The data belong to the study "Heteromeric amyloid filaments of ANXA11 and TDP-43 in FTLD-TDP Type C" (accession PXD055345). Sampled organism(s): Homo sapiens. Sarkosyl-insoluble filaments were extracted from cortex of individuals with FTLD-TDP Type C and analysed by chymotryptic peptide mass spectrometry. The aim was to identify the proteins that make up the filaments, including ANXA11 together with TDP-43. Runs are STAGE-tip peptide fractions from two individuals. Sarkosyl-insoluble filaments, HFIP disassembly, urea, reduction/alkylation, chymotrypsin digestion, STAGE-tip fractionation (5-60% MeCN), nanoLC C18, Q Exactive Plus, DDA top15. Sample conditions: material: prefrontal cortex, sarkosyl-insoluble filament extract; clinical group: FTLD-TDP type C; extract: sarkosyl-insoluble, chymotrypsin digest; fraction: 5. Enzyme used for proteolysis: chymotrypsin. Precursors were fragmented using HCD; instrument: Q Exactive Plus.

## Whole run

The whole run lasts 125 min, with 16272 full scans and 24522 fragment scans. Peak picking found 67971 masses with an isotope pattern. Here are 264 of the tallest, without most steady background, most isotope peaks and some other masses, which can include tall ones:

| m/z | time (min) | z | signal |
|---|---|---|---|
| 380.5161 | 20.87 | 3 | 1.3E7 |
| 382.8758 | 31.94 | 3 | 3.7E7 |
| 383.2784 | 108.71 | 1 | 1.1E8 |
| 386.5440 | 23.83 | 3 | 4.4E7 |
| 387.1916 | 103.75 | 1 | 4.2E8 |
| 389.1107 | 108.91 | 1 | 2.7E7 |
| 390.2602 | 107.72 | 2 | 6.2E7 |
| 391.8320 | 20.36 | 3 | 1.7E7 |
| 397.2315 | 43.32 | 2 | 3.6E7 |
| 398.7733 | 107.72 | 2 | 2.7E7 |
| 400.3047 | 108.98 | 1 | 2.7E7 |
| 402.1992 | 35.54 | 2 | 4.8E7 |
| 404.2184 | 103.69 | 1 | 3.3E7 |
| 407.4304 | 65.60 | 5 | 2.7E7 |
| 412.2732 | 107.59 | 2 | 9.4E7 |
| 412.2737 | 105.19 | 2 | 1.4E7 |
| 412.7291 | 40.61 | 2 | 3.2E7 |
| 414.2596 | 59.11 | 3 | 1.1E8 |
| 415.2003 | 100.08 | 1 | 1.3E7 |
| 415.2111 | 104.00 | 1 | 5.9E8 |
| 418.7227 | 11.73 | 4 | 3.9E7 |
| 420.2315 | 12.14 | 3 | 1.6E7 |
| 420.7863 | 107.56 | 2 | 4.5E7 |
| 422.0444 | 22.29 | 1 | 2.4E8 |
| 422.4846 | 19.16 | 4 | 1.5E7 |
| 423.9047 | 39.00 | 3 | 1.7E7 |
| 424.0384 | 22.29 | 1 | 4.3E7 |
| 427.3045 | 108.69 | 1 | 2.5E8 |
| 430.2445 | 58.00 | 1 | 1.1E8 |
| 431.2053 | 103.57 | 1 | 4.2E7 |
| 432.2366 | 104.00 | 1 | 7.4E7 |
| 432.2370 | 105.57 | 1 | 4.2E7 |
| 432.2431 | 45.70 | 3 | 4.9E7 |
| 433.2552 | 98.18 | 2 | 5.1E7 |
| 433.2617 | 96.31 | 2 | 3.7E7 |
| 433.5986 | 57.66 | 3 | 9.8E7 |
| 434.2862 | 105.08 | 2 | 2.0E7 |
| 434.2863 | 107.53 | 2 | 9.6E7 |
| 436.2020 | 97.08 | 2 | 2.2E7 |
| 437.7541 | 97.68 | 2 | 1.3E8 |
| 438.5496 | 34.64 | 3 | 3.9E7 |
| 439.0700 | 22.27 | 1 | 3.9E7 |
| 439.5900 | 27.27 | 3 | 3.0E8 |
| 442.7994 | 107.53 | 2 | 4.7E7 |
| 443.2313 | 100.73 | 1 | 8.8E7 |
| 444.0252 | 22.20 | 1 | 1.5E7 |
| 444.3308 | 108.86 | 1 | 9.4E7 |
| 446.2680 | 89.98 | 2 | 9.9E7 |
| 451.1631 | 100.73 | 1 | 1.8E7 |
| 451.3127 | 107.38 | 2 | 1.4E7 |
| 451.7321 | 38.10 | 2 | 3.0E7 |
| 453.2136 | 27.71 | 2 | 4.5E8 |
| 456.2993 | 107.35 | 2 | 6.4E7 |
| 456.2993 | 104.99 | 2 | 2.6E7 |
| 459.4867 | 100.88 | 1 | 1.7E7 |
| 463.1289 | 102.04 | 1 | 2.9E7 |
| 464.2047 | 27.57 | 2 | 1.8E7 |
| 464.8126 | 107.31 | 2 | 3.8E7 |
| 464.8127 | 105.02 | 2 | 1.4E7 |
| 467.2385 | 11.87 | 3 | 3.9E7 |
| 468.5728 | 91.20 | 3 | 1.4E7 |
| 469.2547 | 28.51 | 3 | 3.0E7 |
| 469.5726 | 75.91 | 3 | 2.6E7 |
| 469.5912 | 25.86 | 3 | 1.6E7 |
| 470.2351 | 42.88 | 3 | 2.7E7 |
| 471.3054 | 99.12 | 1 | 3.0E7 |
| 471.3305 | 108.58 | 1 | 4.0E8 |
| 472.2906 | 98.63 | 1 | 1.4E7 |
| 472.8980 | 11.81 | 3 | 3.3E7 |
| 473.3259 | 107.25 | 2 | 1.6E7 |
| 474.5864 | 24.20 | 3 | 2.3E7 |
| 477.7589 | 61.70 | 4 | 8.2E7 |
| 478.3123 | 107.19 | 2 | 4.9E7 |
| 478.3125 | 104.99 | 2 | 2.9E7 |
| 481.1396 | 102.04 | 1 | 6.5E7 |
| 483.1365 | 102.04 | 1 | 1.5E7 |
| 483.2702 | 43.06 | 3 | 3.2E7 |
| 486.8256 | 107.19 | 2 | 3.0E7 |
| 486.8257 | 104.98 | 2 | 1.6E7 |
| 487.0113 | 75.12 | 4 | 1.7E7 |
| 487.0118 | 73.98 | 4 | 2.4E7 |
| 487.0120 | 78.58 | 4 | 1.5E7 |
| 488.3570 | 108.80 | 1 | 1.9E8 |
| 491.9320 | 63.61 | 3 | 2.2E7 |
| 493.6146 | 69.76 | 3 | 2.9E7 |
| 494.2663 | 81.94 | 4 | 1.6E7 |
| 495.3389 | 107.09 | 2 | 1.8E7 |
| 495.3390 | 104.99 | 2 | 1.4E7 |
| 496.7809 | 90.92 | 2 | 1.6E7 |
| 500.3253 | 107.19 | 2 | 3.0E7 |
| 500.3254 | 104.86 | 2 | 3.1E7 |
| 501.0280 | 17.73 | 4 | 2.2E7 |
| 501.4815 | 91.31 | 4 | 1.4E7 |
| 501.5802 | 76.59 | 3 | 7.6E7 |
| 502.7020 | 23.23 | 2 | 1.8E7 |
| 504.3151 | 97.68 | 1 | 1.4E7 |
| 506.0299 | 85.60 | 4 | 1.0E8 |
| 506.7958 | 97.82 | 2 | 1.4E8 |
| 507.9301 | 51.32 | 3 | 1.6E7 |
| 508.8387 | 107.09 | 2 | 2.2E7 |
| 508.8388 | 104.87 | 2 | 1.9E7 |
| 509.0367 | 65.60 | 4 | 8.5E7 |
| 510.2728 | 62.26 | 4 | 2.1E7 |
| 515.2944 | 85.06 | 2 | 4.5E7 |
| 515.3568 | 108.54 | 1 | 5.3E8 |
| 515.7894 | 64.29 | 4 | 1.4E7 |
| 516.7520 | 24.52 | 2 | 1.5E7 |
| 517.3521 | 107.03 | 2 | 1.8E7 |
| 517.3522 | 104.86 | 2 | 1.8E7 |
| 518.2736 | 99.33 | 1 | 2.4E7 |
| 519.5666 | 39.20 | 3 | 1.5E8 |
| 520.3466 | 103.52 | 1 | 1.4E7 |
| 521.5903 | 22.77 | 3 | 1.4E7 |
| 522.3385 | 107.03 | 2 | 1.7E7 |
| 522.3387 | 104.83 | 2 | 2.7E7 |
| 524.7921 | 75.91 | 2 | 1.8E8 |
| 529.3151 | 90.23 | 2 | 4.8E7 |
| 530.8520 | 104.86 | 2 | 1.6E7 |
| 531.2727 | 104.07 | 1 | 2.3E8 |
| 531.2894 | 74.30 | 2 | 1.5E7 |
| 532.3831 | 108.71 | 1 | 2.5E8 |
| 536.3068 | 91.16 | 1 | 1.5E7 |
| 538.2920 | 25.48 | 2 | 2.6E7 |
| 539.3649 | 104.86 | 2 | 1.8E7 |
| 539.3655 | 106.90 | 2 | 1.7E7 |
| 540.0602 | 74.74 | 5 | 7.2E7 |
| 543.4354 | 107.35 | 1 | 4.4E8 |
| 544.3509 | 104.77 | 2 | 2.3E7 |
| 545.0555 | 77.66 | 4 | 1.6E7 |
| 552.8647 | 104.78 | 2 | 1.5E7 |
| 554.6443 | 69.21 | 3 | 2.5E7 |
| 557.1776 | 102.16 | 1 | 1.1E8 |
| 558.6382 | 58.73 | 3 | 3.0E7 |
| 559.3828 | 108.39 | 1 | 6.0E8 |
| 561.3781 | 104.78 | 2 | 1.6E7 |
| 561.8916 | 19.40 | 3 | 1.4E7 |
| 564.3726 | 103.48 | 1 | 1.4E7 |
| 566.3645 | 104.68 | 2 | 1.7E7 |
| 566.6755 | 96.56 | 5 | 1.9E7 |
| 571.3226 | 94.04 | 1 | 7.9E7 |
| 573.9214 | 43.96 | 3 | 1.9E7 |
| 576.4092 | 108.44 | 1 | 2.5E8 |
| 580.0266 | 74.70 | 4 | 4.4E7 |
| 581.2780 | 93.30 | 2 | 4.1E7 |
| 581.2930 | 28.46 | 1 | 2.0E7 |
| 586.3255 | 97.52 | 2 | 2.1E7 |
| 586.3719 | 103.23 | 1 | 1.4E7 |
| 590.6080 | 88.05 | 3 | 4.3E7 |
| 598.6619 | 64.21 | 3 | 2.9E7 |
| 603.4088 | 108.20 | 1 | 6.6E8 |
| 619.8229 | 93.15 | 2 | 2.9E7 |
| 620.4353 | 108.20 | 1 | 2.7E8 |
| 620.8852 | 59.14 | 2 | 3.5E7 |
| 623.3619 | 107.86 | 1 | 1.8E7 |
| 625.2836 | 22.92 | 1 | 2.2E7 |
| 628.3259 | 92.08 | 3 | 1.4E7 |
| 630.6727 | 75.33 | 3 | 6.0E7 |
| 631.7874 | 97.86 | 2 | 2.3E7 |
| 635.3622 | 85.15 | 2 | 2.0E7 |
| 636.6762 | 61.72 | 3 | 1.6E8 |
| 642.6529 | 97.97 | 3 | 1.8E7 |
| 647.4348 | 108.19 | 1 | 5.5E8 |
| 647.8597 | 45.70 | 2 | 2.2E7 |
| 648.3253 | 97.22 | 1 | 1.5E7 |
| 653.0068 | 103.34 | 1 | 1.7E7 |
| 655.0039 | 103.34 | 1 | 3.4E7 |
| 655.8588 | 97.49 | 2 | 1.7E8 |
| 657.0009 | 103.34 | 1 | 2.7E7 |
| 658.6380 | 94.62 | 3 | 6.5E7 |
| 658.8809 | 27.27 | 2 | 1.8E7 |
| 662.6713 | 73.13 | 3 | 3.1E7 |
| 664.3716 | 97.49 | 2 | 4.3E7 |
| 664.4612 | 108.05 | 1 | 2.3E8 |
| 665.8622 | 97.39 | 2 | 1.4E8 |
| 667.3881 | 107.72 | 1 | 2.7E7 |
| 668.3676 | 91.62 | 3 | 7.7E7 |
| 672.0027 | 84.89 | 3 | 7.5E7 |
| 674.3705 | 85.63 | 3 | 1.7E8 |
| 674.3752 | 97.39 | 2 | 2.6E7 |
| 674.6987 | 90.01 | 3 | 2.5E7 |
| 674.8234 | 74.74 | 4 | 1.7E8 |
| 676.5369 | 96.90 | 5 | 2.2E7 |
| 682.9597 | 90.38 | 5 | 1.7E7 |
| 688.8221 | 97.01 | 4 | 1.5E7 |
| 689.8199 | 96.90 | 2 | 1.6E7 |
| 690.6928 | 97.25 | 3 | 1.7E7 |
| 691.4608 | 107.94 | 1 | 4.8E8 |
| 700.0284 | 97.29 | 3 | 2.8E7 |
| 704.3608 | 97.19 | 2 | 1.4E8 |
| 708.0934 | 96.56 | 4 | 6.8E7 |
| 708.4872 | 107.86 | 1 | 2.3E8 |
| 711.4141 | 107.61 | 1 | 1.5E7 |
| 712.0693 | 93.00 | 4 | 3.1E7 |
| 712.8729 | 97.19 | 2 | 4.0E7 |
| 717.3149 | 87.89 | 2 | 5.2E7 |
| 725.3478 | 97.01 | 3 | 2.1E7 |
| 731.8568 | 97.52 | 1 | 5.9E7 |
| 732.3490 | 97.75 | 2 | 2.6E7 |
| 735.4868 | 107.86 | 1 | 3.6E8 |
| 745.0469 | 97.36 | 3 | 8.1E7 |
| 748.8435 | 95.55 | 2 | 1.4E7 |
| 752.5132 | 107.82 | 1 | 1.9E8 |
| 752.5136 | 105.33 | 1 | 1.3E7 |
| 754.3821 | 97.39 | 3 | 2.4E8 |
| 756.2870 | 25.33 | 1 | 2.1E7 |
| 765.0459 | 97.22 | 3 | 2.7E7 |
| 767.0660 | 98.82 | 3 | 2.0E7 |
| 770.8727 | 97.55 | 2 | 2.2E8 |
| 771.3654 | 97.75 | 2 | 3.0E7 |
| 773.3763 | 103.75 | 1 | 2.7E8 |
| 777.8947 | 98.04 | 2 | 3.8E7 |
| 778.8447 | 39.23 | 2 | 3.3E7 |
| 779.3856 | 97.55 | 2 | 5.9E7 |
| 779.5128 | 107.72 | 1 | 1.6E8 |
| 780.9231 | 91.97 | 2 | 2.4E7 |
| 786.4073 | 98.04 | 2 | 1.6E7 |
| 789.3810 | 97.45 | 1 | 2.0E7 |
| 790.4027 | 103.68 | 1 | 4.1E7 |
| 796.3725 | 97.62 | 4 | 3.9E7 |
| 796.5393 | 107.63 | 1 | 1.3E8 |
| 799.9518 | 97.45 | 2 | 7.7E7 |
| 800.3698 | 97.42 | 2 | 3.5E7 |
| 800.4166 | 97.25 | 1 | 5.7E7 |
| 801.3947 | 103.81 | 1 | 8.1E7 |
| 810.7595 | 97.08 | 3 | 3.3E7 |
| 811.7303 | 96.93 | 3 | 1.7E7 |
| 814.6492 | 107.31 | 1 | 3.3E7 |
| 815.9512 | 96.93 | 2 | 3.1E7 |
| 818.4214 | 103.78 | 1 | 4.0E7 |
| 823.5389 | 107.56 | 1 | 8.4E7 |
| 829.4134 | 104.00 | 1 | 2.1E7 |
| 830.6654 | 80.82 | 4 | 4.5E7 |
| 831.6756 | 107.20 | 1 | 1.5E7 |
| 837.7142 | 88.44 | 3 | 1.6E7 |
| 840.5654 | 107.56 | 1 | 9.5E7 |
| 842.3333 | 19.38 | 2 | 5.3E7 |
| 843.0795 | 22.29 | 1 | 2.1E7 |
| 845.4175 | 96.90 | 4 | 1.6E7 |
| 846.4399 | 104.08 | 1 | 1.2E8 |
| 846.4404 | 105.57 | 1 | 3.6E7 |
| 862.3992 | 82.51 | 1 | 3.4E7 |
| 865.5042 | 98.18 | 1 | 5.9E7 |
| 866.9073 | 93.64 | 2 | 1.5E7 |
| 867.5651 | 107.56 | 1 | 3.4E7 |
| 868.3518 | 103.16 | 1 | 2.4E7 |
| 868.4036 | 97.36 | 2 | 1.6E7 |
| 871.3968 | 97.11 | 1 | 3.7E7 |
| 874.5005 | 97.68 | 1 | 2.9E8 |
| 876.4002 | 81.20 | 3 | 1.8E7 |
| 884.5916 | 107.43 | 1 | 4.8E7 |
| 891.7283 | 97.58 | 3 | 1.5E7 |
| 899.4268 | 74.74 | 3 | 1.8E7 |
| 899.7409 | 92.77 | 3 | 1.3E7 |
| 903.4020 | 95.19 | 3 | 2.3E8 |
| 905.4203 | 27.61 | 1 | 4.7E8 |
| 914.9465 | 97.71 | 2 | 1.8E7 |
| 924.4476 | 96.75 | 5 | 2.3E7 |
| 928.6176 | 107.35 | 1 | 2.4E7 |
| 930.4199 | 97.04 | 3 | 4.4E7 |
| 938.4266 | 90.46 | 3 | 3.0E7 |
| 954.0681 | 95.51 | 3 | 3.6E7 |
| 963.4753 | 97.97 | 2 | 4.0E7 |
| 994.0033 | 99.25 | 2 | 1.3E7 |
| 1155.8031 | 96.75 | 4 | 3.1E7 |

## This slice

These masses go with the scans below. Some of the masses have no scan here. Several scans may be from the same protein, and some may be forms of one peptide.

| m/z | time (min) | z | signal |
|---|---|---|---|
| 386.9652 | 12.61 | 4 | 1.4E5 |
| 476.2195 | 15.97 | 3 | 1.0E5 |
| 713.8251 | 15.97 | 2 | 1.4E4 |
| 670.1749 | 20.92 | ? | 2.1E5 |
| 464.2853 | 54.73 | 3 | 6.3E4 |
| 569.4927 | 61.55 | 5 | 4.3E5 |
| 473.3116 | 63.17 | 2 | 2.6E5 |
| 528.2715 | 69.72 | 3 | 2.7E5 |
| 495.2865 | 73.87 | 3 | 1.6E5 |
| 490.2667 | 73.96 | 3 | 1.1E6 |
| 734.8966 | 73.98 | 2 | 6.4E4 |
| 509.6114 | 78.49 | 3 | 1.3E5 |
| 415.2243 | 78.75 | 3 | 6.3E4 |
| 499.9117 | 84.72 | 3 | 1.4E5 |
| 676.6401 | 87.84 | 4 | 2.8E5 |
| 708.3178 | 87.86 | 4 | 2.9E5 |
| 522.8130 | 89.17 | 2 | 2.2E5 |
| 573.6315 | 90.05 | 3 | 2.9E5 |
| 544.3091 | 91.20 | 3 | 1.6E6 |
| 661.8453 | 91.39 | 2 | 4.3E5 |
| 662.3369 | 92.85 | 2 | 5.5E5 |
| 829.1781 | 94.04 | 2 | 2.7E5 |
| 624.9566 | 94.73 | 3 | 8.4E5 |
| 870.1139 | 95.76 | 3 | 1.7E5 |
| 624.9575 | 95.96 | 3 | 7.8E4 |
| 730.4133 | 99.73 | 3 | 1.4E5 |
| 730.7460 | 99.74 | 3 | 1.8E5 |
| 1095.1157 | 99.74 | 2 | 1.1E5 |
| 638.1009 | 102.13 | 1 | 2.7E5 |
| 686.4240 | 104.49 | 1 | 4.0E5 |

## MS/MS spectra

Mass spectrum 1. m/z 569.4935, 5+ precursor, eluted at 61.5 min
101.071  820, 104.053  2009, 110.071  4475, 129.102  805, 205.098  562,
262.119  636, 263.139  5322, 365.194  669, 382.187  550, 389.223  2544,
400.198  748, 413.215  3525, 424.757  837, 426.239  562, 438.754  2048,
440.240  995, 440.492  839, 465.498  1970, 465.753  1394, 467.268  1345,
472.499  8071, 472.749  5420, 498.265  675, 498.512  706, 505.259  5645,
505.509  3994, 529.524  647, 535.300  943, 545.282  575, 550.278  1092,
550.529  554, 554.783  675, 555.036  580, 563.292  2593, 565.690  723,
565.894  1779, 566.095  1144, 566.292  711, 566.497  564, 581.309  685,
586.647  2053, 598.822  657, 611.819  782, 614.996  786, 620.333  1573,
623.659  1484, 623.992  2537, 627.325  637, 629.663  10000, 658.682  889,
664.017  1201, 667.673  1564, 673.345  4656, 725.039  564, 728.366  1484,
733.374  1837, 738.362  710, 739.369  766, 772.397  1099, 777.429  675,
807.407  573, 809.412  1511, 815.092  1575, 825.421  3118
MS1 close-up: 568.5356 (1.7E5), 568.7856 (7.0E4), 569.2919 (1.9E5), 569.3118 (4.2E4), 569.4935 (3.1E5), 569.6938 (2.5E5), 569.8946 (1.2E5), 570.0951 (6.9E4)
Top candidate: SRSSSRSPVRTRGTLEEMPTVQHPF isolated at M+1
Estimated confidence: 0.90
Could also be: none
Source protein: Dual specificity protein phosphatase 26 (DUSP26, Q9BV47)
Peak assignments: 101.071 -> imm. Q; 104.053 -> imm. M; 110.071 -> imm. H; 263.139 -> y2; 365.194 -> internal VQH; 382.187 -> y3-H2O; 400.198 -> y3; 413.215 -> y7^2; 472.749 -> b9^2; 563.292 -> internal PTVQH; 565.690 -> p-H2O^5; 565.894 -> p-NH3^5; 566.095 -> p-NH3^5 isotope; 566.292 -> p-NH3^5 2nd isotope; 566.497 -> p-NH3^5 3rd isotope; 586.647 -> b16^3; 627.325 -> y5; 629.663 -> b17^3; 673.345 -> b18^3; 728.366 -> y6; 739.369 -> b20^3; 772.397 -> b21^3; 807.407 -> y7-H2O; 815.092 -> b22^3; 825.421 -> y7

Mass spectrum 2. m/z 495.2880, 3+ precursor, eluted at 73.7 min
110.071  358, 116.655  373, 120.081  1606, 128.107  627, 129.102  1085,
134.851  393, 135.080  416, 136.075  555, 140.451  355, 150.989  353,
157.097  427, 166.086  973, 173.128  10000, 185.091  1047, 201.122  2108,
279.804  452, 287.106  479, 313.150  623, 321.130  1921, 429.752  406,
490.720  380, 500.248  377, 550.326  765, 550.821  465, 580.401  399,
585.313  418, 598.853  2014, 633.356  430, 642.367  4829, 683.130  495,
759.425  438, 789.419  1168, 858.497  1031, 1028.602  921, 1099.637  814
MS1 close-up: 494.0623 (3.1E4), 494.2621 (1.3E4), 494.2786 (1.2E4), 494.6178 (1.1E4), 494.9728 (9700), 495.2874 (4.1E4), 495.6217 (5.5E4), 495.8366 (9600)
Top candidate: SISPAGIVKRDELV
Estimated confidence: 0.90
Could also be: none
Source protein: Histone deacetylase 11 (HDAC11, Q96DB2)
Peak assignments: 157.097 -> internal SP-CO; 173.128 -> a2; 185.091 -> internal SP; 201.122 -> b2; 313.150 -> internal SPAG; 429.752 -> y7^2; 550.326 -> y10^2; 598.853 -> y11^2; 633.356 -> y12-H2O^2; 642.367 -> y12^2; 759.425 -> y6; 858.497 -> y7; 1028.602 -> y9; 1099.637 -> y10

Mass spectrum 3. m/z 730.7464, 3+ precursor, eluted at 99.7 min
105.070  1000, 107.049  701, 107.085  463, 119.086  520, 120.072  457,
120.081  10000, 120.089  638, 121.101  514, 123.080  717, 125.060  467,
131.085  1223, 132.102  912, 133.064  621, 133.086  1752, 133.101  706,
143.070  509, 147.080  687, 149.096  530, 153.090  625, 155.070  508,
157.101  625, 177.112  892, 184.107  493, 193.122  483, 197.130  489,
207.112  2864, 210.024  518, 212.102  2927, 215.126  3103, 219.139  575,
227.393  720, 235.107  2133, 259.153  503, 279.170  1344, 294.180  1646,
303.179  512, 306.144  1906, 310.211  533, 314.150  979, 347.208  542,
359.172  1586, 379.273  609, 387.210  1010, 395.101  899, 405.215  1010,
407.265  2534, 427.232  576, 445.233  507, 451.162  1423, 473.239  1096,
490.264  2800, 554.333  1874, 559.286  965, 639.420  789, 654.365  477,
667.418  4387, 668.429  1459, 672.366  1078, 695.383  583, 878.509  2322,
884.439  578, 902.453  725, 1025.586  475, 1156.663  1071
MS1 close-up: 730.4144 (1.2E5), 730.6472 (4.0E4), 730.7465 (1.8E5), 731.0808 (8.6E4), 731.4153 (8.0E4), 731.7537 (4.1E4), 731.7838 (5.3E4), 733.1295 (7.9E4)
Top candidate: SFAVATITEIPPVIFLPNFL isolated at M+1
Estimated confidence: 0.90
Could also be: none
Source protein: Histone deacetylase 11 (HDAC11, Q96DB2)
Peak assignments: 120.081 -> imm. F; 132.102 -> y1; 207.112 -> a2; 235.107 -> b2; 279.170 -> y2; 294.180 -> internal PPV; 306.144 -> b3; 310.211 -> internal PVI; 359.172 -> internal PNF; 405.215 -> b4; 407.265 -> internal IPPV; 473.239 -> y4-NH3; 490.264 -> y4; 554.333 -> internal PPVIF; 559.286 -> b6-H2O; 667.418 -> internal PPVIFL; 672.366 -> b7-H2O; 902.453 -> b9-H2O; 1156.663 -> y10

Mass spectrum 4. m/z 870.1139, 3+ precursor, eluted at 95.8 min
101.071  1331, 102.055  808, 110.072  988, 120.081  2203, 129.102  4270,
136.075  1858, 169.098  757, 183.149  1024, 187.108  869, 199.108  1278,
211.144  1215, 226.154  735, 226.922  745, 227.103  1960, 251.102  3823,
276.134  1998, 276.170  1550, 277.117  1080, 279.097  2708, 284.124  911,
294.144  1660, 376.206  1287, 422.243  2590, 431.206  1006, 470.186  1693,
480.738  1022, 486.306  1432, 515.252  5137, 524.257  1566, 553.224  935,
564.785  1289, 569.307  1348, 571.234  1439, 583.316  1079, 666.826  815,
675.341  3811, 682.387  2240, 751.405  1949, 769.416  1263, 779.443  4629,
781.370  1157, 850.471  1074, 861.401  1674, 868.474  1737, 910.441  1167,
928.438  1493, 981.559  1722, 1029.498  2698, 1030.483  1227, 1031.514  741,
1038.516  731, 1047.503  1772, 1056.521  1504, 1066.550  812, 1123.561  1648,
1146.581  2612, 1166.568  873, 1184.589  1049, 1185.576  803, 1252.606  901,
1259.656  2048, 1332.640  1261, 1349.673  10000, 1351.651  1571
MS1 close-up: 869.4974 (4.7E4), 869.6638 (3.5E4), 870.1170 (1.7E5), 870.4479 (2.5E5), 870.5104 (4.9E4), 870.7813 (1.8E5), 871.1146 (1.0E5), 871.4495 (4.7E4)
Top candidate: DYPKQTQVSVLPEGGETPLFKQF
Estimated confidence: 0.99
Could also be: none
Source protein: Gelsolin (GSN, P06396)
Peak assignments: 101.071 -> imm. Q; 102.055 -> imm. E; 120.081 -> imm. F; 136.075 -> imm. Y; 169.098 -> internal VS-H2O; 183.149 -> internal LP-CO; 187.108 -> internal VS; 199.108 -> internal TP; 211.144 -> internal LP; 226.154 -> internal PK; 227.103 -> internal PE; 251.102 -> a2; 276.134 -> y2-H2O; 276.170 -> internal FK; 277.117 -> y2-NH3; 279.097 -> b2; 284.124 -> internal PEG; 294.144 -> y2; 422.243 -> y3; 431.206 -> b7^2; 470.186 -> internal PEGGE; 480.738 -> b8^2; 486.306 -> internal PLFK; 515.252 -> b9-H2O^2; 524.257 -> b9^2; 564.785 -> b10-H2O^2; 569.307 -> y4; 571.234 -> internal PEGGET; 583.316 -> internal PKQTQ; 666.826 -> y12-NH3^2; 675.341 -> y12^2; 682.387 -> y5; 779.443 -> y6; 861.401 -> b7; 1029.498 -> b9-H2O; 1030.483 -> b9-NH3; 1047.503 -> b9; 1066.550 -> y9; 1123.561 -> y10; 1146.581 -> b10; 1252.606 -> y11; 1259.656 -> b11; 1332.640 -> y12-NH3; 1349.673 -> y12

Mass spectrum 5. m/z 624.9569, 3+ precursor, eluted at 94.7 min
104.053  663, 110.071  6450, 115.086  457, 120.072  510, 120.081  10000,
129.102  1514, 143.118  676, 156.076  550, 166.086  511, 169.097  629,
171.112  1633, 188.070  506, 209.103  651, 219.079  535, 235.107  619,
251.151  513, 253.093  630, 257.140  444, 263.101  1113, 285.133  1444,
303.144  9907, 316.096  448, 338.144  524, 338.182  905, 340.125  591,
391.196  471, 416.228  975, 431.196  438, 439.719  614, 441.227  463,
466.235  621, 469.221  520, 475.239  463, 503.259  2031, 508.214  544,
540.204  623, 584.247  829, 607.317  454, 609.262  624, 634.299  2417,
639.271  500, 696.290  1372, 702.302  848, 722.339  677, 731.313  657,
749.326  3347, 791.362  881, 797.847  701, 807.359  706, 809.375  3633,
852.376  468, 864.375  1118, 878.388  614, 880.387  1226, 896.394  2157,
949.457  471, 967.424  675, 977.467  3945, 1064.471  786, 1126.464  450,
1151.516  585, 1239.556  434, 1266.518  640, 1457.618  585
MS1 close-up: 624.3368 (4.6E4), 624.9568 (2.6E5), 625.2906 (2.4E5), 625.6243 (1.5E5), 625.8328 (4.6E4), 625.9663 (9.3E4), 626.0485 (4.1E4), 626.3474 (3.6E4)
Top candidate: LGVEAHDSPAFDMSIHF
Estimated confidence: 0.99
Could also be: none
Source protein: Dual specificity protein phosphatase 26 (DUSP26, Q9BV47)
Peak assignments: 104.053 -> imm. M; 110.071 -> imm. H; 120.081 -> imm. F; 143.118 -> a2; 166.086 -> y1; 169.097 -> internal PA; 171.112 -> b2; 209.103 -> internal AH; 219.079 -> internal MS; 235.107 -> internal FD-CO; 251.151 -> internal IH; 253.093 -> internal HD; 263.101 -> internal FD; 285.133 -> y2-H2O; 303.144 -> y2; 338.144 -> internal EAH; 338.182 -> internal SIH; 340.125 -> internal HDS; 416.228 -> y3; 469.221 -> internal MSIH; 503.259 -> y4; 607.317 -> b6; 634.299 -> y5; 702.302 -> y12^2; 722.339 -> b7; 731.313 -> y6-H2O; 749.326 -> y6; 791.362 -> b8-H2O; 809.375 -> b8; 878.388 -> y7-H2O; 880.387 -> y16^2; 896.394 -> y7; 967.424 -> y8; 977.467 -> b10; 1151.516 -> y10; 1239.556 -> b12; 1457.618 -> b14

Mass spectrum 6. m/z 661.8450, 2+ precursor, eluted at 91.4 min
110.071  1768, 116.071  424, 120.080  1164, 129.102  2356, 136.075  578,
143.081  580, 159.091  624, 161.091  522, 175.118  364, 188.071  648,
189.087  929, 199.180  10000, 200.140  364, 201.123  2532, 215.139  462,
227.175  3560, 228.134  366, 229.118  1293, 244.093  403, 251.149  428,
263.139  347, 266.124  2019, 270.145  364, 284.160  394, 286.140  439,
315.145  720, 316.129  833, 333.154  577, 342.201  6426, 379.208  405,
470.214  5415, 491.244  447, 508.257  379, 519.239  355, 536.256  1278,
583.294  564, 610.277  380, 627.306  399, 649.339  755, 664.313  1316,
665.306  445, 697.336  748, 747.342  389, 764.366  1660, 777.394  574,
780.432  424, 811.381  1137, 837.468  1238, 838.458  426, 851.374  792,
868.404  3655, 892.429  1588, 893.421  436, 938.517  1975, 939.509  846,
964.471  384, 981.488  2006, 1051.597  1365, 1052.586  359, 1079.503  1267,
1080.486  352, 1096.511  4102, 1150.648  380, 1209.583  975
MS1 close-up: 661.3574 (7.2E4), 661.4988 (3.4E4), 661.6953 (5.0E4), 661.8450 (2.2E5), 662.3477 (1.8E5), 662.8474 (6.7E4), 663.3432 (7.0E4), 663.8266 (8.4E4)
Top candidate: ILDLGNNIHQW
Estimated confidence: 0.99
Could also be: none
Source protein: Gelsolin (GSN, P06396)
Peak assignments: 110.071 -> imm. H; 159.091 -> imm. W; 199.180 -> a2; 200.140 -> internal NI-CO; 201.123 -> internal LD-CO; 227.175 -> b2; 228.134 -> internal NI; 229.118 -> internal LD; 251.149 -> internal IH; 266.124 -> internal HQ; 286.140 -> internal DLG; 315.145 -> y2-H2O; 316.129 -> y2-NH3; 333.154 -> y2; 342.201 -> b3; 379.208 -> internal IHQ; 470.214 -> y3; 491.244 -> y8^2; 583.294 -> y4; 697.336 -> y5; 811.381 -> y6; 851.374 -> y7-NH3; 868.404 -> y7; 964.471 -> y8-NH3; 981.488 -> y8; 1096.511 -> y9; 1209.583 -> y10

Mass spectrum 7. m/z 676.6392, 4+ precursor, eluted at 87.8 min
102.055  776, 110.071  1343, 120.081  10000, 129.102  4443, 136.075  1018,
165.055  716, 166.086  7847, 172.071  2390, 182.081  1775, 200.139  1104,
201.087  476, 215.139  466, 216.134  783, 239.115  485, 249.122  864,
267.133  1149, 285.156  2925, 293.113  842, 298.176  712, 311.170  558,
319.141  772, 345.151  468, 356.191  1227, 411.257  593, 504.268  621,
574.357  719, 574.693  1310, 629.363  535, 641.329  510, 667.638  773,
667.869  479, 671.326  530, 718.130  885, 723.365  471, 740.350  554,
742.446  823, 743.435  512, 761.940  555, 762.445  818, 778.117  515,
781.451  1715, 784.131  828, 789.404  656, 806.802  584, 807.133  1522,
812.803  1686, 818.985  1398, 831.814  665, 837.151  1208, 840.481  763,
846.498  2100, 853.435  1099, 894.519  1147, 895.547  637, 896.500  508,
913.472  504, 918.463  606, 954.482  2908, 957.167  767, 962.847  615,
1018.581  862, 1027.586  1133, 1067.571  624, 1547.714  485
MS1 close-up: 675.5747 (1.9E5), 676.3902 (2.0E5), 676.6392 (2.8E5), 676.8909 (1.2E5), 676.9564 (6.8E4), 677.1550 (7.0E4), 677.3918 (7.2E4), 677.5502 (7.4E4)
Top candidate: GNLAKPTVIISKKGDIITIRTESTF isolated at M+1
Estimated confidence: 0.90
Could also be: none
Source protein: Myelin P2 protein (PMP2, P02689)
Peak assignments: 102.055 -> imm. E; 120.081 -> imm. F; 166.086 -> y1; 172.071 -> b2; 200.139 -> internal AK; 215.139 -> internal IT; 216.134 -> internal SK; 249.122 -> y2-H2O; 267.133 -> y2; 285.156 -> b3; 298.176 -> internal PTV; 356.191 -> b4; 411.257 -> internal PTVI; 740.350 -> y6; 761.940 -> b15^2; 762.445 -> b15^2 isotope; 781.451 -> b8; 806.802 -> y22^3; 807.133 -> y22^3 isotope; 812.803 -> b23^3; 846.498 -> b24^3; 853.435 -> y7; 896.500 -> y16-NH3^2; 954.482 -> y8; 1067.571 -> y9

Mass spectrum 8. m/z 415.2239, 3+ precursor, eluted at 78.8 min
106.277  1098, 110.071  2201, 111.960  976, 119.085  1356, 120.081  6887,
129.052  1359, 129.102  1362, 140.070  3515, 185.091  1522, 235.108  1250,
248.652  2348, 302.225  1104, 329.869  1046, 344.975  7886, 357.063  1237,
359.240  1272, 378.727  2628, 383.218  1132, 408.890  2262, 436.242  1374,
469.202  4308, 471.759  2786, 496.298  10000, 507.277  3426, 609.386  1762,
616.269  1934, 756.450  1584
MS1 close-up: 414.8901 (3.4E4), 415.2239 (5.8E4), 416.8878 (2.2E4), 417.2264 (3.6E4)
Top candidate: QTAADFIHRAL isolated at M+1
Estimated confidence: 0.99
Could also be: none
Source protein: Dual specificity protein phosphatase 26 (DUSP26, Q9BV47)
Peak assignments: 110.071 -> imm. H; 120.081 -> imm. F; 248.652 -> y4^2; 359.240 -> y3; 378.727 -> y6^2; 408.890 -> p-H2O^3; 436.242 -> y7^2; 469.202 -> b5-H2O; 471.759 -> y8^2; 496.298 -> y4; 507.277 -> y9^2; 609.386 -> y5; 616.269 -> b6-H2O; 756.450 -> y6

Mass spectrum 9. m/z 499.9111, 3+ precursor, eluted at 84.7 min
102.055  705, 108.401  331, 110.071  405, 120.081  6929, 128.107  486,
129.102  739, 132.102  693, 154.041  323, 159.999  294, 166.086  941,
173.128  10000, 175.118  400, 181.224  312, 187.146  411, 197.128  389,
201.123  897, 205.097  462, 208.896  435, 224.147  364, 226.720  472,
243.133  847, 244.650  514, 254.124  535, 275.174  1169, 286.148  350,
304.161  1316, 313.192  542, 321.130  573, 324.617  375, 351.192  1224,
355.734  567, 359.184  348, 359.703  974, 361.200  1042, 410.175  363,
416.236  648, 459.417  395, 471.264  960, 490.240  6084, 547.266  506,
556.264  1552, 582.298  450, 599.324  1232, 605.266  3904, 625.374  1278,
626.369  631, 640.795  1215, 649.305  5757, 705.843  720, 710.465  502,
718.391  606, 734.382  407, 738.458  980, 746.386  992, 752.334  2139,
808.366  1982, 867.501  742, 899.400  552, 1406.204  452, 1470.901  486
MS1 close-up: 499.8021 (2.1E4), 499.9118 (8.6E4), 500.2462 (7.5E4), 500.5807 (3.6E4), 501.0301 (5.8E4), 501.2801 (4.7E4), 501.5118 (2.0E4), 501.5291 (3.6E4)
Top candidate: SLNRQFFDERW
Estimated confidence: 0.99
Could also be: none
Source protein: Cytoplasmic dynein 1 intermediate chain 2 (DYNC1I2, Q13409)
Peak assignments: 102.055 -> imm. E; 120.081 -> imm. F; 173.128 -> a2; 201.123 -> b2; 205.097 -> y1; 286.148 -> internal ER; 361.200 -> y2; 471.264 -> b4; 490.240 -> y3; 582.298 -> b5-NH3; 599.324 -> b5; 605.266 -> y4; 640.795 -> y9-NH3^2; 649.305 -> y9^2; 705.843 -> y10^2; 746.386 -> b6; 752.334 -> y5; 899.400 -> y6

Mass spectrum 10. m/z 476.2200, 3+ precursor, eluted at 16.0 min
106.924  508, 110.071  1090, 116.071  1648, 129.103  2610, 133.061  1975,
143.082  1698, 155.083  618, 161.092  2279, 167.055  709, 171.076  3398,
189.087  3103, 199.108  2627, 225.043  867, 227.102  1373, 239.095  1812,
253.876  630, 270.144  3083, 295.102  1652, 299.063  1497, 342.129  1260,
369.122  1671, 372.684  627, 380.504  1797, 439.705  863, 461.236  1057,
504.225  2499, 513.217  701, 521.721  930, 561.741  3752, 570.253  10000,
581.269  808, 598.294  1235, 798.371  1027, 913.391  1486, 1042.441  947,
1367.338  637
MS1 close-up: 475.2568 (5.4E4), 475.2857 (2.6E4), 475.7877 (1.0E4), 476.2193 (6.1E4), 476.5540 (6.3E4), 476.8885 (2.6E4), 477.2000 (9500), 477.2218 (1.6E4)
Top candidate: STVPEDAEHKAEN
Estimated confidence: 0.99
Could also be: none
Source protein: Dedicator of cytokinesis protein 10 (DOCK10, Q96BY6)
Peak assignments: 110.071 -> imm. H; 133.061 -> y1; 161.092 -> a2; 171.076 -> b2-H2O; 189.087 -> b2; 199.108 -> internal PE-CO; 227.102 -> internal PE; 270.144 -> b3-H2O; 342.129 -> internal PED; 380.504 -> y10^3; 461.236 -> y4; 513.217 -> y9-NH3^2; 521.721 -> y9^2; 561.741 -> y10-NH3^2; 570.253 -> y10^2; 581.269 -> y5-NH3; 598.294 -> y5; 798.371 -> y7; 913.391 -> y8; 1042.441 -> y9

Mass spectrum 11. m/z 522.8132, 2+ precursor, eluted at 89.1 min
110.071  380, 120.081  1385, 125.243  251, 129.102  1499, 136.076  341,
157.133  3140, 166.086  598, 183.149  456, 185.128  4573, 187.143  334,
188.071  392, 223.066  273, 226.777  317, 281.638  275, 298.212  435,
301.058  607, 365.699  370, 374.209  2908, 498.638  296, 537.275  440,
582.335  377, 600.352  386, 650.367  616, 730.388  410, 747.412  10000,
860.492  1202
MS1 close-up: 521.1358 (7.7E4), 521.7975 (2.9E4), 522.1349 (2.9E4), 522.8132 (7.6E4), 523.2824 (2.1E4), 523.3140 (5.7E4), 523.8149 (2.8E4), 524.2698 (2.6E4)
Top candidate: ALLPIRSQF
Estimated confidence: 0.99
Could also be: none
Source protein: Actin-related protein 2/3 complex subunit 3 (ARPC3, O15145)
Peak assignments: 120.081 -> imm. F; 157.133 -> a2; 166.086 -> y1; 185.128 -> b2; 298.212 -> b3; 365.699 -> y6-NH3^2; 374.209 -> y6^2; 537.275 -> y4; 582.335 -> internal PIRSQ; 650.367 -> y5; 730.388 -> y6-NH3; 747.412 -> y6; 860.492 -> y7

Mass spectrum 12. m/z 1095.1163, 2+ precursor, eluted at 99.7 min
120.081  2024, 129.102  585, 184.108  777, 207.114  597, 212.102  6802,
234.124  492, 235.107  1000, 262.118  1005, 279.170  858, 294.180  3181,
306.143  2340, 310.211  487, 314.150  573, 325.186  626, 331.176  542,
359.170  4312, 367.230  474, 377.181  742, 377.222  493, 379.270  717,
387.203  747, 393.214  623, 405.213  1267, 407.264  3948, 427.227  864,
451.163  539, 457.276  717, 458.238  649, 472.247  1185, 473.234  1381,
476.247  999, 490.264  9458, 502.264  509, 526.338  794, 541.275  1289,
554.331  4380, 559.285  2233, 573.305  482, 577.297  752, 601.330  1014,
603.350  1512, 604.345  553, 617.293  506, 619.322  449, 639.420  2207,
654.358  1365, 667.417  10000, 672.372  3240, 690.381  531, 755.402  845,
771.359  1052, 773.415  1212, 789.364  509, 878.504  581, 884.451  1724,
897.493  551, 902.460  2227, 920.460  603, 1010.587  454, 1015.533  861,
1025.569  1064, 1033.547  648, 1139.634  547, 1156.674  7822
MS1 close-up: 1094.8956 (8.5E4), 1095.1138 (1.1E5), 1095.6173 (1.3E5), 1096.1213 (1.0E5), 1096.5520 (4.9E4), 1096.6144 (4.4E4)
Top candidate: SFAVATITEIPPVIFLPNFL
Estimated confidence: 0.99
Could also be: none
Source protein: Histone deacetylase 11 (HDAC11, Q96DB2)
Peak assignments: 120.081 -> imm. F; 184.108 -> internal PN-CO; 207.114 -> a2; 212.102 -> internal PN; 234.124 -> internal NF-CO; 235.107 -> b2; 262.118 -> internal NF; 279.170 -> y2; 294.180 -> internal PPV; 306.143 -> b3; 310.211 -> internal PVI; 325.186 -> internal LPN; 359.170 -> internal PNF; 387.203 -> b4-H2O; 393.214 -> y3; 405.213 -> b4; 407.264 -> internal IPPV; 457.276 -> internal PVIF; 458.238 -> b5-H2O; 473.234 -> y4-NH3; 476.247 -> b5; 490.264 -> y4; 554.331 -> internal PPVIF; 559.285 -> b6-H2O; 577.297 -> b6; 603.350 -> y5; 667.417 -> internal PPVIFL; 672.372 -> b7-H2O; 690.381 -> b7; 773.415 -> b8-H2O; 902.460 -> b9-H2O; 920.460 -> b9; 1015.533 -> b10-H2O; 1033.547 -> b10; 1139.634 -> y10-NH3; 1156.674 -> y10

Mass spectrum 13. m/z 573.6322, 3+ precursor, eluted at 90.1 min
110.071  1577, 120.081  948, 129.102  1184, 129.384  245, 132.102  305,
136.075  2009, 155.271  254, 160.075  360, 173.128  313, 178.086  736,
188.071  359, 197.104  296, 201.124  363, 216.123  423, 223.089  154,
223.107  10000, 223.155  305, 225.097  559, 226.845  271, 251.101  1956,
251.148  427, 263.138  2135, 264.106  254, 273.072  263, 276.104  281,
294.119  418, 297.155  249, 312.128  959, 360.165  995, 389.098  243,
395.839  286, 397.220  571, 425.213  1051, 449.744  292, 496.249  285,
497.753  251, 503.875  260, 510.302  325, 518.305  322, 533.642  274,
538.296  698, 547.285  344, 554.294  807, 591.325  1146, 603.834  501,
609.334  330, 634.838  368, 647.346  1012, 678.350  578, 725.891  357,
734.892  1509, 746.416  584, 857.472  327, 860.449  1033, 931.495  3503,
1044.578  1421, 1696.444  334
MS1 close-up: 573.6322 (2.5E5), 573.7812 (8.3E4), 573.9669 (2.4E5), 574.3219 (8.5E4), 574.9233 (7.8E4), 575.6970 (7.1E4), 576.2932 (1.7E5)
Top candidate: SYLSSHIANVERVPF
Estimated confidence: 0.99
Could also be: none
Source protein: Gelsolin (GSN, P06396)
Peak assignments: 110.071 -> imm. H; 120.081 -> imm. F; 136.075 -> imm. Y; 173.128 -> internal LS-CO; 197.104 -> internal SH-CO; 201.124 -> internal LS; 223.107 -> a2; 223.155 -> internal HI-CO; 225.097 -> internal SH; 251.101 -> b2; 251.148 -> internal HI; 263.138 -> y2; 294.119 -> internal SSH-H2O; 312.128 -> internal SSH; 425.213 -> internal LSSH; 518.305 -> y4; 591.325 -> y10^2; 634.838 -> y11^2; 647.346 -> y5; 678.350 -> y12^2; 725.891 -> y13-H2O^2; 734.892 -> y13^2; 746.416 -> y6; 860.449 -> y7; 931.495 -> y8; 1044.578 -> y9

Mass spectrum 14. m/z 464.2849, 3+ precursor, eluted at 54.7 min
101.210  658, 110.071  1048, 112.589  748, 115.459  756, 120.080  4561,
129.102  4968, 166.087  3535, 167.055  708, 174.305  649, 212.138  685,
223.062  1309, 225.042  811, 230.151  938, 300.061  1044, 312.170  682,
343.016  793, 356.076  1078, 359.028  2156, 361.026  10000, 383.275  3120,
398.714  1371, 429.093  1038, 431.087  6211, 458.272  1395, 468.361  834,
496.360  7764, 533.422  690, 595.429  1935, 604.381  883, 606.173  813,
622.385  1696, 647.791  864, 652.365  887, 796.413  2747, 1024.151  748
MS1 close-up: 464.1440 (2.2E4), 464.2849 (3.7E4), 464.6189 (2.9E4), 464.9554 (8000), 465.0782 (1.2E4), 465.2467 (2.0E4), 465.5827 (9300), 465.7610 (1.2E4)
Top candidate: RLILVSGKTKEF
Estimated confidence: 0.90
Could also be: none
Source protein: Ubiquitin-like protein 3 (UBL3, O95164)
Peak assignments: 120.080 -> imm. F; 166.087 -> y1; 383.275 -> b3; 398.714 -> y7^2; 496.360 -> b4; 595.429 -> b5; 604.381 -> b11-H2O^2; 652.365 -> y5; 796.413 -> y7

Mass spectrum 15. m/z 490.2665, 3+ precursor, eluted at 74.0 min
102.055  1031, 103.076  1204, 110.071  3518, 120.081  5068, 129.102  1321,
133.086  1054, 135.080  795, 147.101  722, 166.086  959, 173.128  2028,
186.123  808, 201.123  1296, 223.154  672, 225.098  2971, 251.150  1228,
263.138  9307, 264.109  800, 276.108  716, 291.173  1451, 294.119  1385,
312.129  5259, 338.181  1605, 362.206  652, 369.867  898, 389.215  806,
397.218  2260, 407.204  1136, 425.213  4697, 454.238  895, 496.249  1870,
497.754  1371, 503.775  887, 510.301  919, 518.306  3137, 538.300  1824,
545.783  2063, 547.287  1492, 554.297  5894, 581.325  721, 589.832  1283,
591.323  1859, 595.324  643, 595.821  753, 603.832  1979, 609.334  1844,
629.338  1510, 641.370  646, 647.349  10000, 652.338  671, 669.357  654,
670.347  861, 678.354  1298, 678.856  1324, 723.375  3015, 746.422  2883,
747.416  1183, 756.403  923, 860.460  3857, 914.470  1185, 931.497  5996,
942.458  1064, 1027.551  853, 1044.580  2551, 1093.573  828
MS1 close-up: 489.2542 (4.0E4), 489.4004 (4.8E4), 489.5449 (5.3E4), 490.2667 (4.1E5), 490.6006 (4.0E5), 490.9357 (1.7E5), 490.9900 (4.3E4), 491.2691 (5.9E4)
Against scan 13, this peptide measures about 250.10 Da lighter. The peaks in common include scan 13's y4, y5, y6, y7, y8, y9, y10^2 and y12^2.
Top candidate: LSSHIANVERVPF
Estimated confidence: 0.99
Could also be: none
Source protein: Gelsolin (GSN, P06396)
Peak assignments: 102.055 -> imm. E; 110.071 -> imm. H; 120.081 -> imm. F; 166.086 -> y1; 173.128 -> a2; 201.123 -> b2; 223.154 -> internal HI-CO; 225.098 -> internal SH; 251.150 -> internal HI; 263.138 -> y2; 294.119 -> internal SSH-H2O; 312.129 -> internal SSH; 338.181 -> internal SHI; 362.206 -> y3; 397.218 -> a4; 407.204 -> b4-H2O; 425.213 -> b4; 510.301 -> a5; 518.306 -> y4; 538.300 -> b5; 545.783 -> b10-NH3^2; 554.297 -> b10^2; 591.323 -> y10^2; 603.832 -> b11^2; 609.334 -> b6; 629.338 -> y5-H2O; 647.349 -> y5; 678.354 -> y12^2; 678.856 -> y12^2 isotope; 723.375 -> b7; 746.422 -> y6; 860.460 -> y7; 914.470 -> y8-NH3; 931.497 -> y8; 1027.551 -> y9-NH3; 1044.580 -> y9

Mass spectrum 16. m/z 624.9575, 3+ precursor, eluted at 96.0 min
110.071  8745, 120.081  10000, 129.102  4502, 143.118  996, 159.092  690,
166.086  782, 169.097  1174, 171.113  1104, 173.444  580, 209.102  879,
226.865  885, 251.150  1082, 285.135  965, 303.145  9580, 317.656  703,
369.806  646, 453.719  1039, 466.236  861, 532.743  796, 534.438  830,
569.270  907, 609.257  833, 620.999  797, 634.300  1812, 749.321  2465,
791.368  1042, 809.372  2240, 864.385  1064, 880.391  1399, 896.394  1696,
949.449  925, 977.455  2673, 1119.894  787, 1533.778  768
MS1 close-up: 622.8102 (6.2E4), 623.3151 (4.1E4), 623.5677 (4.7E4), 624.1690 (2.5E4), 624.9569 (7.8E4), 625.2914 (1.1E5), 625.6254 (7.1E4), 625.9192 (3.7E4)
Same precursor as scan 5. Recurring here: scan 5's b8, b10, y1, y2, y5, y6, y7 and y16^2.
Top candidate: LGVEAHDSPAFDMSIHF
Estimated confidence: 0.99
Could also be: none
Source protein: Dual specificity protein phosphatase 26 (DUSP26, Q9BV47)
Peak assignments: 110.071 -> imm. H; 120.081 -> imm. F; 143.118 -> a2; 166.086 -> y1; 169.097 -> internal PA; 171.113 -> b2; 209.102 -> internal AH; 251.150 -> internal IH; 285.135 -> y2-H2O; 303.145 -> y2; 317.656 -> y5^2; 453.719 -> b9^2; 532.743 -> y9^2; 634.300 -> y5; 749.321 -> y6; 791.368 -> b8-H2O; 809.372 -> b8; 880.391 -> y16^2; 896.394 -> y7; 977.455 -> b10

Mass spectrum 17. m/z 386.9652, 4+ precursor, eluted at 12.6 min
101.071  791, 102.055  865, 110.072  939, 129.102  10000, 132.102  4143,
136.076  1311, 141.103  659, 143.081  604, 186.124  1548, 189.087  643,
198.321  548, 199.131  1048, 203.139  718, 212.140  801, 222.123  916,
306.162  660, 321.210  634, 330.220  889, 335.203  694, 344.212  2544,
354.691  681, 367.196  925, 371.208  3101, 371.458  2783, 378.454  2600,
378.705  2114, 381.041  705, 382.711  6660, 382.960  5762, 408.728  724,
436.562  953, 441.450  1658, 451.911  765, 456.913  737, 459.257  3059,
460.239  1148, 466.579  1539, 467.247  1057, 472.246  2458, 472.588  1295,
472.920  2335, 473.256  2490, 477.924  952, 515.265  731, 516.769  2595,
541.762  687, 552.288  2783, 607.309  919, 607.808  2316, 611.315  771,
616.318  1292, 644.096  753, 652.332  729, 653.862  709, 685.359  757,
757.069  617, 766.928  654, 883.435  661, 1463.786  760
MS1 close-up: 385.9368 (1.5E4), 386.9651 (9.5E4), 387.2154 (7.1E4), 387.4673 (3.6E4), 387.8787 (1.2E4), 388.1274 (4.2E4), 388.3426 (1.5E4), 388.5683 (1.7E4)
Top candidate: KGKQAN(deam)TEERKAAL
Estimated confidence: 0.99
Could also be: none
Source protein: Gelsolin (GSN, P06396)
Peak assignments: 101.071 -> imm. Q; 102.055 -> imm. E; 132.102 -> y1; 186.124 -> b2; 203.139 -> y2; 306.162 -> b6-NH3^2; 335.203 -> y6-H2O^2; 344.212 -> y6^2; 382.711 -> p-NH3^4; 382.960 -> p-NH3^4 isotope; 408.728 -> y7^2; 459.257 -> y8^2; 472.920 -> y13^3; 473.256 -> y13^3 isotope; 516.769 -> y9^2; 552.288 -> y10^2; 607.309 -> y11-H2O^2; 607.808 -> y11-NH3^2; 611.315 -> b6-NH3; 616.318 -> y11^2

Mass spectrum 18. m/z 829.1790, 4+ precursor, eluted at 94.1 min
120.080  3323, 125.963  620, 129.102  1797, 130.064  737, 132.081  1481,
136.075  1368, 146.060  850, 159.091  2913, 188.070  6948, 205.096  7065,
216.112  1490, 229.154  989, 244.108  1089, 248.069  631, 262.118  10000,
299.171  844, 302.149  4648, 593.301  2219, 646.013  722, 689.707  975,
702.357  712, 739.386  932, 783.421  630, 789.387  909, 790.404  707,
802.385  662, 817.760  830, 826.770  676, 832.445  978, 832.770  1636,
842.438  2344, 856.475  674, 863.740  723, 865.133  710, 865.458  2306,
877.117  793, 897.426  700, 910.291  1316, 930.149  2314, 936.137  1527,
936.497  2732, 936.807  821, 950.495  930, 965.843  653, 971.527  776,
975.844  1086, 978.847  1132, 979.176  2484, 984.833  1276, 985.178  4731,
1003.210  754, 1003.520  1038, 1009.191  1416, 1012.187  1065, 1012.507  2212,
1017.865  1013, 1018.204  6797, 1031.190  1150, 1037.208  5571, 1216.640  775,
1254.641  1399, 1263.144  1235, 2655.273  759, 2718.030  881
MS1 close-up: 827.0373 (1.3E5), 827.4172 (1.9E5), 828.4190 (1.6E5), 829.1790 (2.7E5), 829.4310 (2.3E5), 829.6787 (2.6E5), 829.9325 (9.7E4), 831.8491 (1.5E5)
Top candidate: IETDPAN(deam)RDRRTPITVVKQGFEPPSFVGW
Estimated confidence: 0.25
Could also be: IETDPANRDRRTPITVVKQ(deam)GFEPPSFVGW (confidence 0.05); none of these (confidence 0.70)
The peaks do not settle the modification site.
Source protein: Gelsolin (GSN, P06396), if the peptide is right
Peak assignments for the first candidate: 120.080 -> imm. F; 159.091 -> imm. W; 205.096 -> y1; 244.108 -> y2-H2O; 262.118 -> y2; 646.013 -> b17^3; 739.386 -> y13^2; 789.387 -> y7; 842.438 -> b22^3; 936.137 -> b25^3; 985.178 -> b26^3; 1018.204 -> b27^3; 1037.208 -> b28^3; 1254.641 -> b22-NH3^2; 1263.144 -> b22^2

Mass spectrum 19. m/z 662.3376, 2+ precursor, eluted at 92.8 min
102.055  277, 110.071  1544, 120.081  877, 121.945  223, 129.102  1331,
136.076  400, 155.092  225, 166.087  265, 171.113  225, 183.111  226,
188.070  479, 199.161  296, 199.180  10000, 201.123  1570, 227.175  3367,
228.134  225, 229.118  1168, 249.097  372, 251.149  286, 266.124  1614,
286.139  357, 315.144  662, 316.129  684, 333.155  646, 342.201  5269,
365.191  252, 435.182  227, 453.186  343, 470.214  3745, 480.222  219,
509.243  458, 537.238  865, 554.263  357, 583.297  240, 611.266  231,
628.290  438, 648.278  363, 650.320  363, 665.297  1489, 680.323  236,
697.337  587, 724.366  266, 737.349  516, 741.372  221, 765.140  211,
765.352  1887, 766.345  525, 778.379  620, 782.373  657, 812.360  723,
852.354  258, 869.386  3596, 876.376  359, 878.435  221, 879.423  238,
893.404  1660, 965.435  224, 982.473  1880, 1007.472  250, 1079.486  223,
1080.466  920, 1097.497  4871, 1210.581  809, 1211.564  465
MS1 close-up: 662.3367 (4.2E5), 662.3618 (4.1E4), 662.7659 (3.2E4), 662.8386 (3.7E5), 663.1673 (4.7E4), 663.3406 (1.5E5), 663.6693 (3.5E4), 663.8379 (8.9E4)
Compared with scan 6, this peptide measures about 0.99 Da heavier. The peaks in common include that scan's b2, b3, y2, y3, y4 and y5. Shifted by that mass: scan 6's y6 to 812.360, y7 to 869.386, y8 to 982.473, y9 to 1097.497, y10 to 1210.581.
Top candidate: ILDLGN(deam)NIHQW
Estimated confidence: 0.95
Could also be: none
Source protein: Gelsolin (GSN, P06396)
Peak assignments: 110.071 -> imm. H; 171.113 -> internal LG; 199.180 -> a2; 201.123 -> internal LD-CO; 227.175 -> b2; 228.134 -> internal NI; 229.118 -> internal LD; 251.149 -> internal IH; 266.124 -> internal HQ; 286.139 -> internal DLG; 315.144 -> y2-H2O; 316.129 -> y2-NH3; 333.155 -> y2; 342.201 -> b3; 365.191 -> internal NIH; 453.186 -> y3-NH3; 470.214 -> y3; 480.222 -> internal N(deam)NIH; 583.297 -> y4; 697.337 -> y5; 741.372 -> b7; 812.360 -> y6; 852.354 -> y7-NH3; 869.386 -> y7; 982.473 -> y8; 1079.486 -> y9-H2O; 1080.466 -> y9-NH3; 1097.497 -> y9; 1210.581 -> y10

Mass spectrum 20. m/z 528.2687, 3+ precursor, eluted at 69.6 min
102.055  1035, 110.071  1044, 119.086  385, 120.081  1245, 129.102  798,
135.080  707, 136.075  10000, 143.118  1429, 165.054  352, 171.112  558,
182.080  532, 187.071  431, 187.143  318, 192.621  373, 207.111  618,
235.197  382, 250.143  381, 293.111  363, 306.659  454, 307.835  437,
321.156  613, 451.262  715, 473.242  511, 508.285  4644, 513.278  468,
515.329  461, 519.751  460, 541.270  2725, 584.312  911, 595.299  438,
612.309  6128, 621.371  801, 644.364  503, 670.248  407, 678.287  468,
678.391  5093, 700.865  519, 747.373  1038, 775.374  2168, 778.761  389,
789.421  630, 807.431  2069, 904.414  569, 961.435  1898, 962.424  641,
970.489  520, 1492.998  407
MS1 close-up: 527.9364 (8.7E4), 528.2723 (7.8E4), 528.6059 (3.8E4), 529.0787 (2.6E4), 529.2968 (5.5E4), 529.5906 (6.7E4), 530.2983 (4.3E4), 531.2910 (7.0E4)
Top candidate: RGTPEAYEGLGIRY isolated at M+1
Estimated confidence: 0.90
Could also be: none
Source protein: Dual specificity protein phosphatase 26 (DUSP26, Q9BV47)
Peak assignments: 102.055 -> imm. E; 136.075 -> imm. Y; 143.118 -> internal GL-CO; 171.112 -> internal GL; 182.080 -> y1; 187.071 -> internal EG; 293.111 -> internal YE; 306.659 -> b6^2; 321.156 -> y2-NH3; 451.262 -> y3; 508.285 -> y4; 513.278 -> a5; 541.270 -> b5; 584.312 -> a6; 612.309 -> b6; 621.371 -> y5; 678.391 -> y6; 700.865 -> b13^2; 747.373 -> a7; 775.374 -> b7; 789.421 -> y7-H2O; 807.431 -> y7; 904.414 -> b8; 961.435 -> b9; 970.489 -> y8

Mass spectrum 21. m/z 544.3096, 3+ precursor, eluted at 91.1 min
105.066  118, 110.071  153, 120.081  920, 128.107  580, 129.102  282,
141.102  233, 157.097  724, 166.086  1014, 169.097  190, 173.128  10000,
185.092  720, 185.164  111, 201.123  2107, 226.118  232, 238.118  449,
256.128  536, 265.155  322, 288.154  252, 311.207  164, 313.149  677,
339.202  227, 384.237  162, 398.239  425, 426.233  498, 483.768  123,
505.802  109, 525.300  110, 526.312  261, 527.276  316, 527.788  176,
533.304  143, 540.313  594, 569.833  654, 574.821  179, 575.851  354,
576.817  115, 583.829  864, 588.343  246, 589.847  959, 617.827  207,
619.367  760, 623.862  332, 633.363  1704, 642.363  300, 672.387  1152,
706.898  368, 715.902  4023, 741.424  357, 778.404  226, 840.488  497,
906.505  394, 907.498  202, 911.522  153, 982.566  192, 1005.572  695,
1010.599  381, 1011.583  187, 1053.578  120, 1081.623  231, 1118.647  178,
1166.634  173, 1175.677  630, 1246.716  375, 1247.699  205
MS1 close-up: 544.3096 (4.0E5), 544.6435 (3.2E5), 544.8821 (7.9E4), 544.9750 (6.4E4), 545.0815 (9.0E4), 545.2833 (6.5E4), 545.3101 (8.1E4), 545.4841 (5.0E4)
Compared with scan 2, the neutral mass is about 147.06 Da heavier. The peaks in common include scan 2's b2. Moved by the same mass, divided by the ion's charge: that scan's y6 to 906.505 (y7 here), y7 to 1005.572 (y8 here), y9 to 1175.677 (y10 here), y10 to 1246.716 (y11 here), y10^2 to 623.862 (y11^2 here).
Top candidate: SISPAGIVKRDELVF
Estimated confidence: 0.98
Could also be: none
Source protein: Histone deacetylase 11 (HDAC11, Q96DB2)
Peak assignments: 120.081 -> imm. F; 141.102 -> internal PA-CO; 157.097 -> internal SP-CO; 166.086 -> y1; 169.097 -> internal PA; 173.128 -> a2; 185.092 -> internal SP; 201.123 -> b2; 226.118 -> internal PAG; 238.118 -> internal SPA-H2O; 256.128 -> internal SPA; 265.155 -> y2; 288.154 -> b3; 313.149 -> internal SPAG; 339.202 -> internal PAGI; 588.343 -> y10^2; 623.862 -> y11^2; 672.387 -> y12^2; 706.898 -> y13-H2O^2; 715.902 -> y13^2; 778.404 -> y6; 906.505 -> y7; 1005.572 -> y8; 1118.647 -> y9; 1175.677 -> y10; 1246.716 -> y11

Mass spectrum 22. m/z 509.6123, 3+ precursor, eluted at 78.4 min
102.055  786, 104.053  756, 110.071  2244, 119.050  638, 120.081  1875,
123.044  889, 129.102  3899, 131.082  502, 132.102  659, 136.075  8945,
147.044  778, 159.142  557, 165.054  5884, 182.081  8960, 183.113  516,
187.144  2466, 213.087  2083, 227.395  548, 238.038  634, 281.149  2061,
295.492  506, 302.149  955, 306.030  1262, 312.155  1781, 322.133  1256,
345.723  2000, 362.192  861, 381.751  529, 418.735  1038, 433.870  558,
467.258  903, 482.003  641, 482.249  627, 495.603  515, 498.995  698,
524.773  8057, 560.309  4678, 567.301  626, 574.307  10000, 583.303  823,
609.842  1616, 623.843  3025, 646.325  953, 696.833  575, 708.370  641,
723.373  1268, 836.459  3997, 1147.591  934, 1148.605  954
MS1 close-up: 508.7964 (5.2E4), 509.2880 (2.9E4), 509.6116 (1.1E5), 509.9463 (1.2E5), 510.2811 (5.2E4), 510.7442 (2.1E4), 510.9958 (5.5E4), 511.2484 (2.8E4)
Top candidate: KSLQEHLPDVVVY
Estimated confidence: 0.99
Could also be: none
Source protein: Histone deacetylase 11 (HDAC11, Q96DB2)
Peak assignments: 102.055 -> imm. E; 110.071 -> imm. H; 136.075 -> imm. Y; 182.081 -> y1; 213.087 -> internal PD; 281.149 -> y2; 312.155 -> internal PDV; 362.192 -> b6^2; 418.735 -> b7^2; 467.258 -> b8^2; 524.773 -> b9^2; 574.307 -> b10^2; 623.843 -> b11^2; 723.373 -> b6; 836.459 -> b7

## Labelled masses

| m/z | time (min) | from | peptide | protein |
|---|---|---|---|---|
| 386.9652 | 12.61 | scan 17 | KGKQAN(deam)TEERKAAL | GSN |
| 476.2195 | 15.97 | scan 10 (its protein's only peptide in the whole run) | STVPEDAEHKAEN | DOCK10 (rests on one peptide) |
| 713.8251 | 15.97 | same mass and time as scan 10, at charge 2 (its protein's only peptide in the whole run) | STVPEDAEHKAEN | DOCK10 (rests on one peptide) |
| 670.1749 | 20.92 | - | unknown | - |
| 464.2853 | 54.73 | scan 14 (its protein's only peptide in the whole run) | RLILVSGKTKEF | UBL3 (rests on one peptide) |
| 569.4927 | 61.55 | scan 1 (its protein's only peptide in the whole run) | SRSSSRSPVRTRGTLEEMPTVQHPF isolated at M+1 | DUSP26 (rests on one peptide) |
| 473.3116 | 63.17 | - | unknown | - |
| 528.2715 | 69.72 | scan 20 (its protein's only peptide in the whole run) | RGTPEAYEGLGIRY isolated at M+1 | DUSP26 (rests on one peptide) |
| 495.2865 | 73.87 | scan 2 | SISPAGIVKRDELV | HDAC11 |
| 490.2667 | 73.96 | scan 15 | LSSHIANVERVPF | GSN |
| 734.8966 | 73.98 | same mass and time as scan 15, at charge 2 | LSSHIANVERVPF | GSN |
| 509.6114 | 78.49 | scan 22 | KSLQEHLPDVVVY | HDAC11 |
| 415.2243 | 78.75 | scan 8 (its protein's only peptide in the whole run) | QTAADFIHRAL isolated at M+1 | DUSP26 (rests on one peptide) |
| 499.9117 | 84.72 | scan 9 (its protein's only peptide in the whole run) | SLNRQFFDERW | DYNC1I2 (rests on one peptide) |
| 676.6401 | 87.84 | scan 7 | GNLAKPTVIISKKGDIITIRTESTF isolated at M+1 | PMP2 |
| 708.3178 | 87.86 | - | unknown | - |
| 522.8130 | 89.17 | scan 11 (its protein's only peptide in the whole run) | ALLPIRSQF | ARPC3 (rests on one peptide) |
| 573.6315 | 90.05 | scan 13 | SYLSSHIANVERVPF | GSN |
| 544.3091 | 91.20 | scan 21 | SISPAGIVKRDELVF | HDAC11 |
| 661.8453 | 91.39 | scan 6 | ILDLGNNIHQW | GSN |
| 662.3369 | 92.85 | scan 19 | ILDLGN(deam)NIHQW | GSN |
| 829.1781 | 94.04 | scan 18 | IETDPAN(deam)RDRRTPITVVKQGFEPPSFVGW (only a guess) | GSN, if the peptide is right |
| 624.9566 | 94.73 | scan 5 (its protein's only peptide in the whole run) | LGVEAHDSPAFDMSIHF | DUSP26 (rests on one peptide) |
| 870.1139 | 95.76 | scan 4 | DYPKQTQVSVLPEGGETPLFKQF | GSN |
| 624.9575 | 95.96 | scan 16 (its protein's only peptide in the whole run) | LGVEAHDSPAFDMSIHF | DUSP26 (rests on one peptide) |
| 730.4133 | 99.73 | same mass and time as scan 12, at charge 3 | SFAVATITEIPPVIFLPNFL | HDAC11 |
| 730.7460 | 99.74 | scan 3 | SFAVATITEIPPVIFLPNFL isolated at M+1 | HDAC11 |
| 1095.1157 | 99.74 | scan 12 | SFAVATITEIPPVIFLPNFL | HDAC11 |
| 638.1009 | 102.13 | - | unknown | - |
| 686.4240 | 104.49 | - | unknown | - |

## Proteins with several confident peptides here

- Scans 1, 5, 8, 16 and 20: 4 peptides of Dual specificity protein phosphatase 26 (DUSP26, Q9BV47). These scans cover residues 18-42 and 100-141 of its 211 residues.
- Scans 2, 3, 12, 21 and 22: 4 peptides of Histone deacetylase 11 (HDAC11, Q96DB2). These scans cover residues 86-105, 244-256 and 272-286 of its 347 residues.
- Scans 4, 6, 13, 15, 17 and 19: 5 peptides of Gelsolin (GSN, P06396). These scans cover residues 217-227, 346-359, 370-392 and 408-422 of its 782 residues. Scan 18 may belong here too.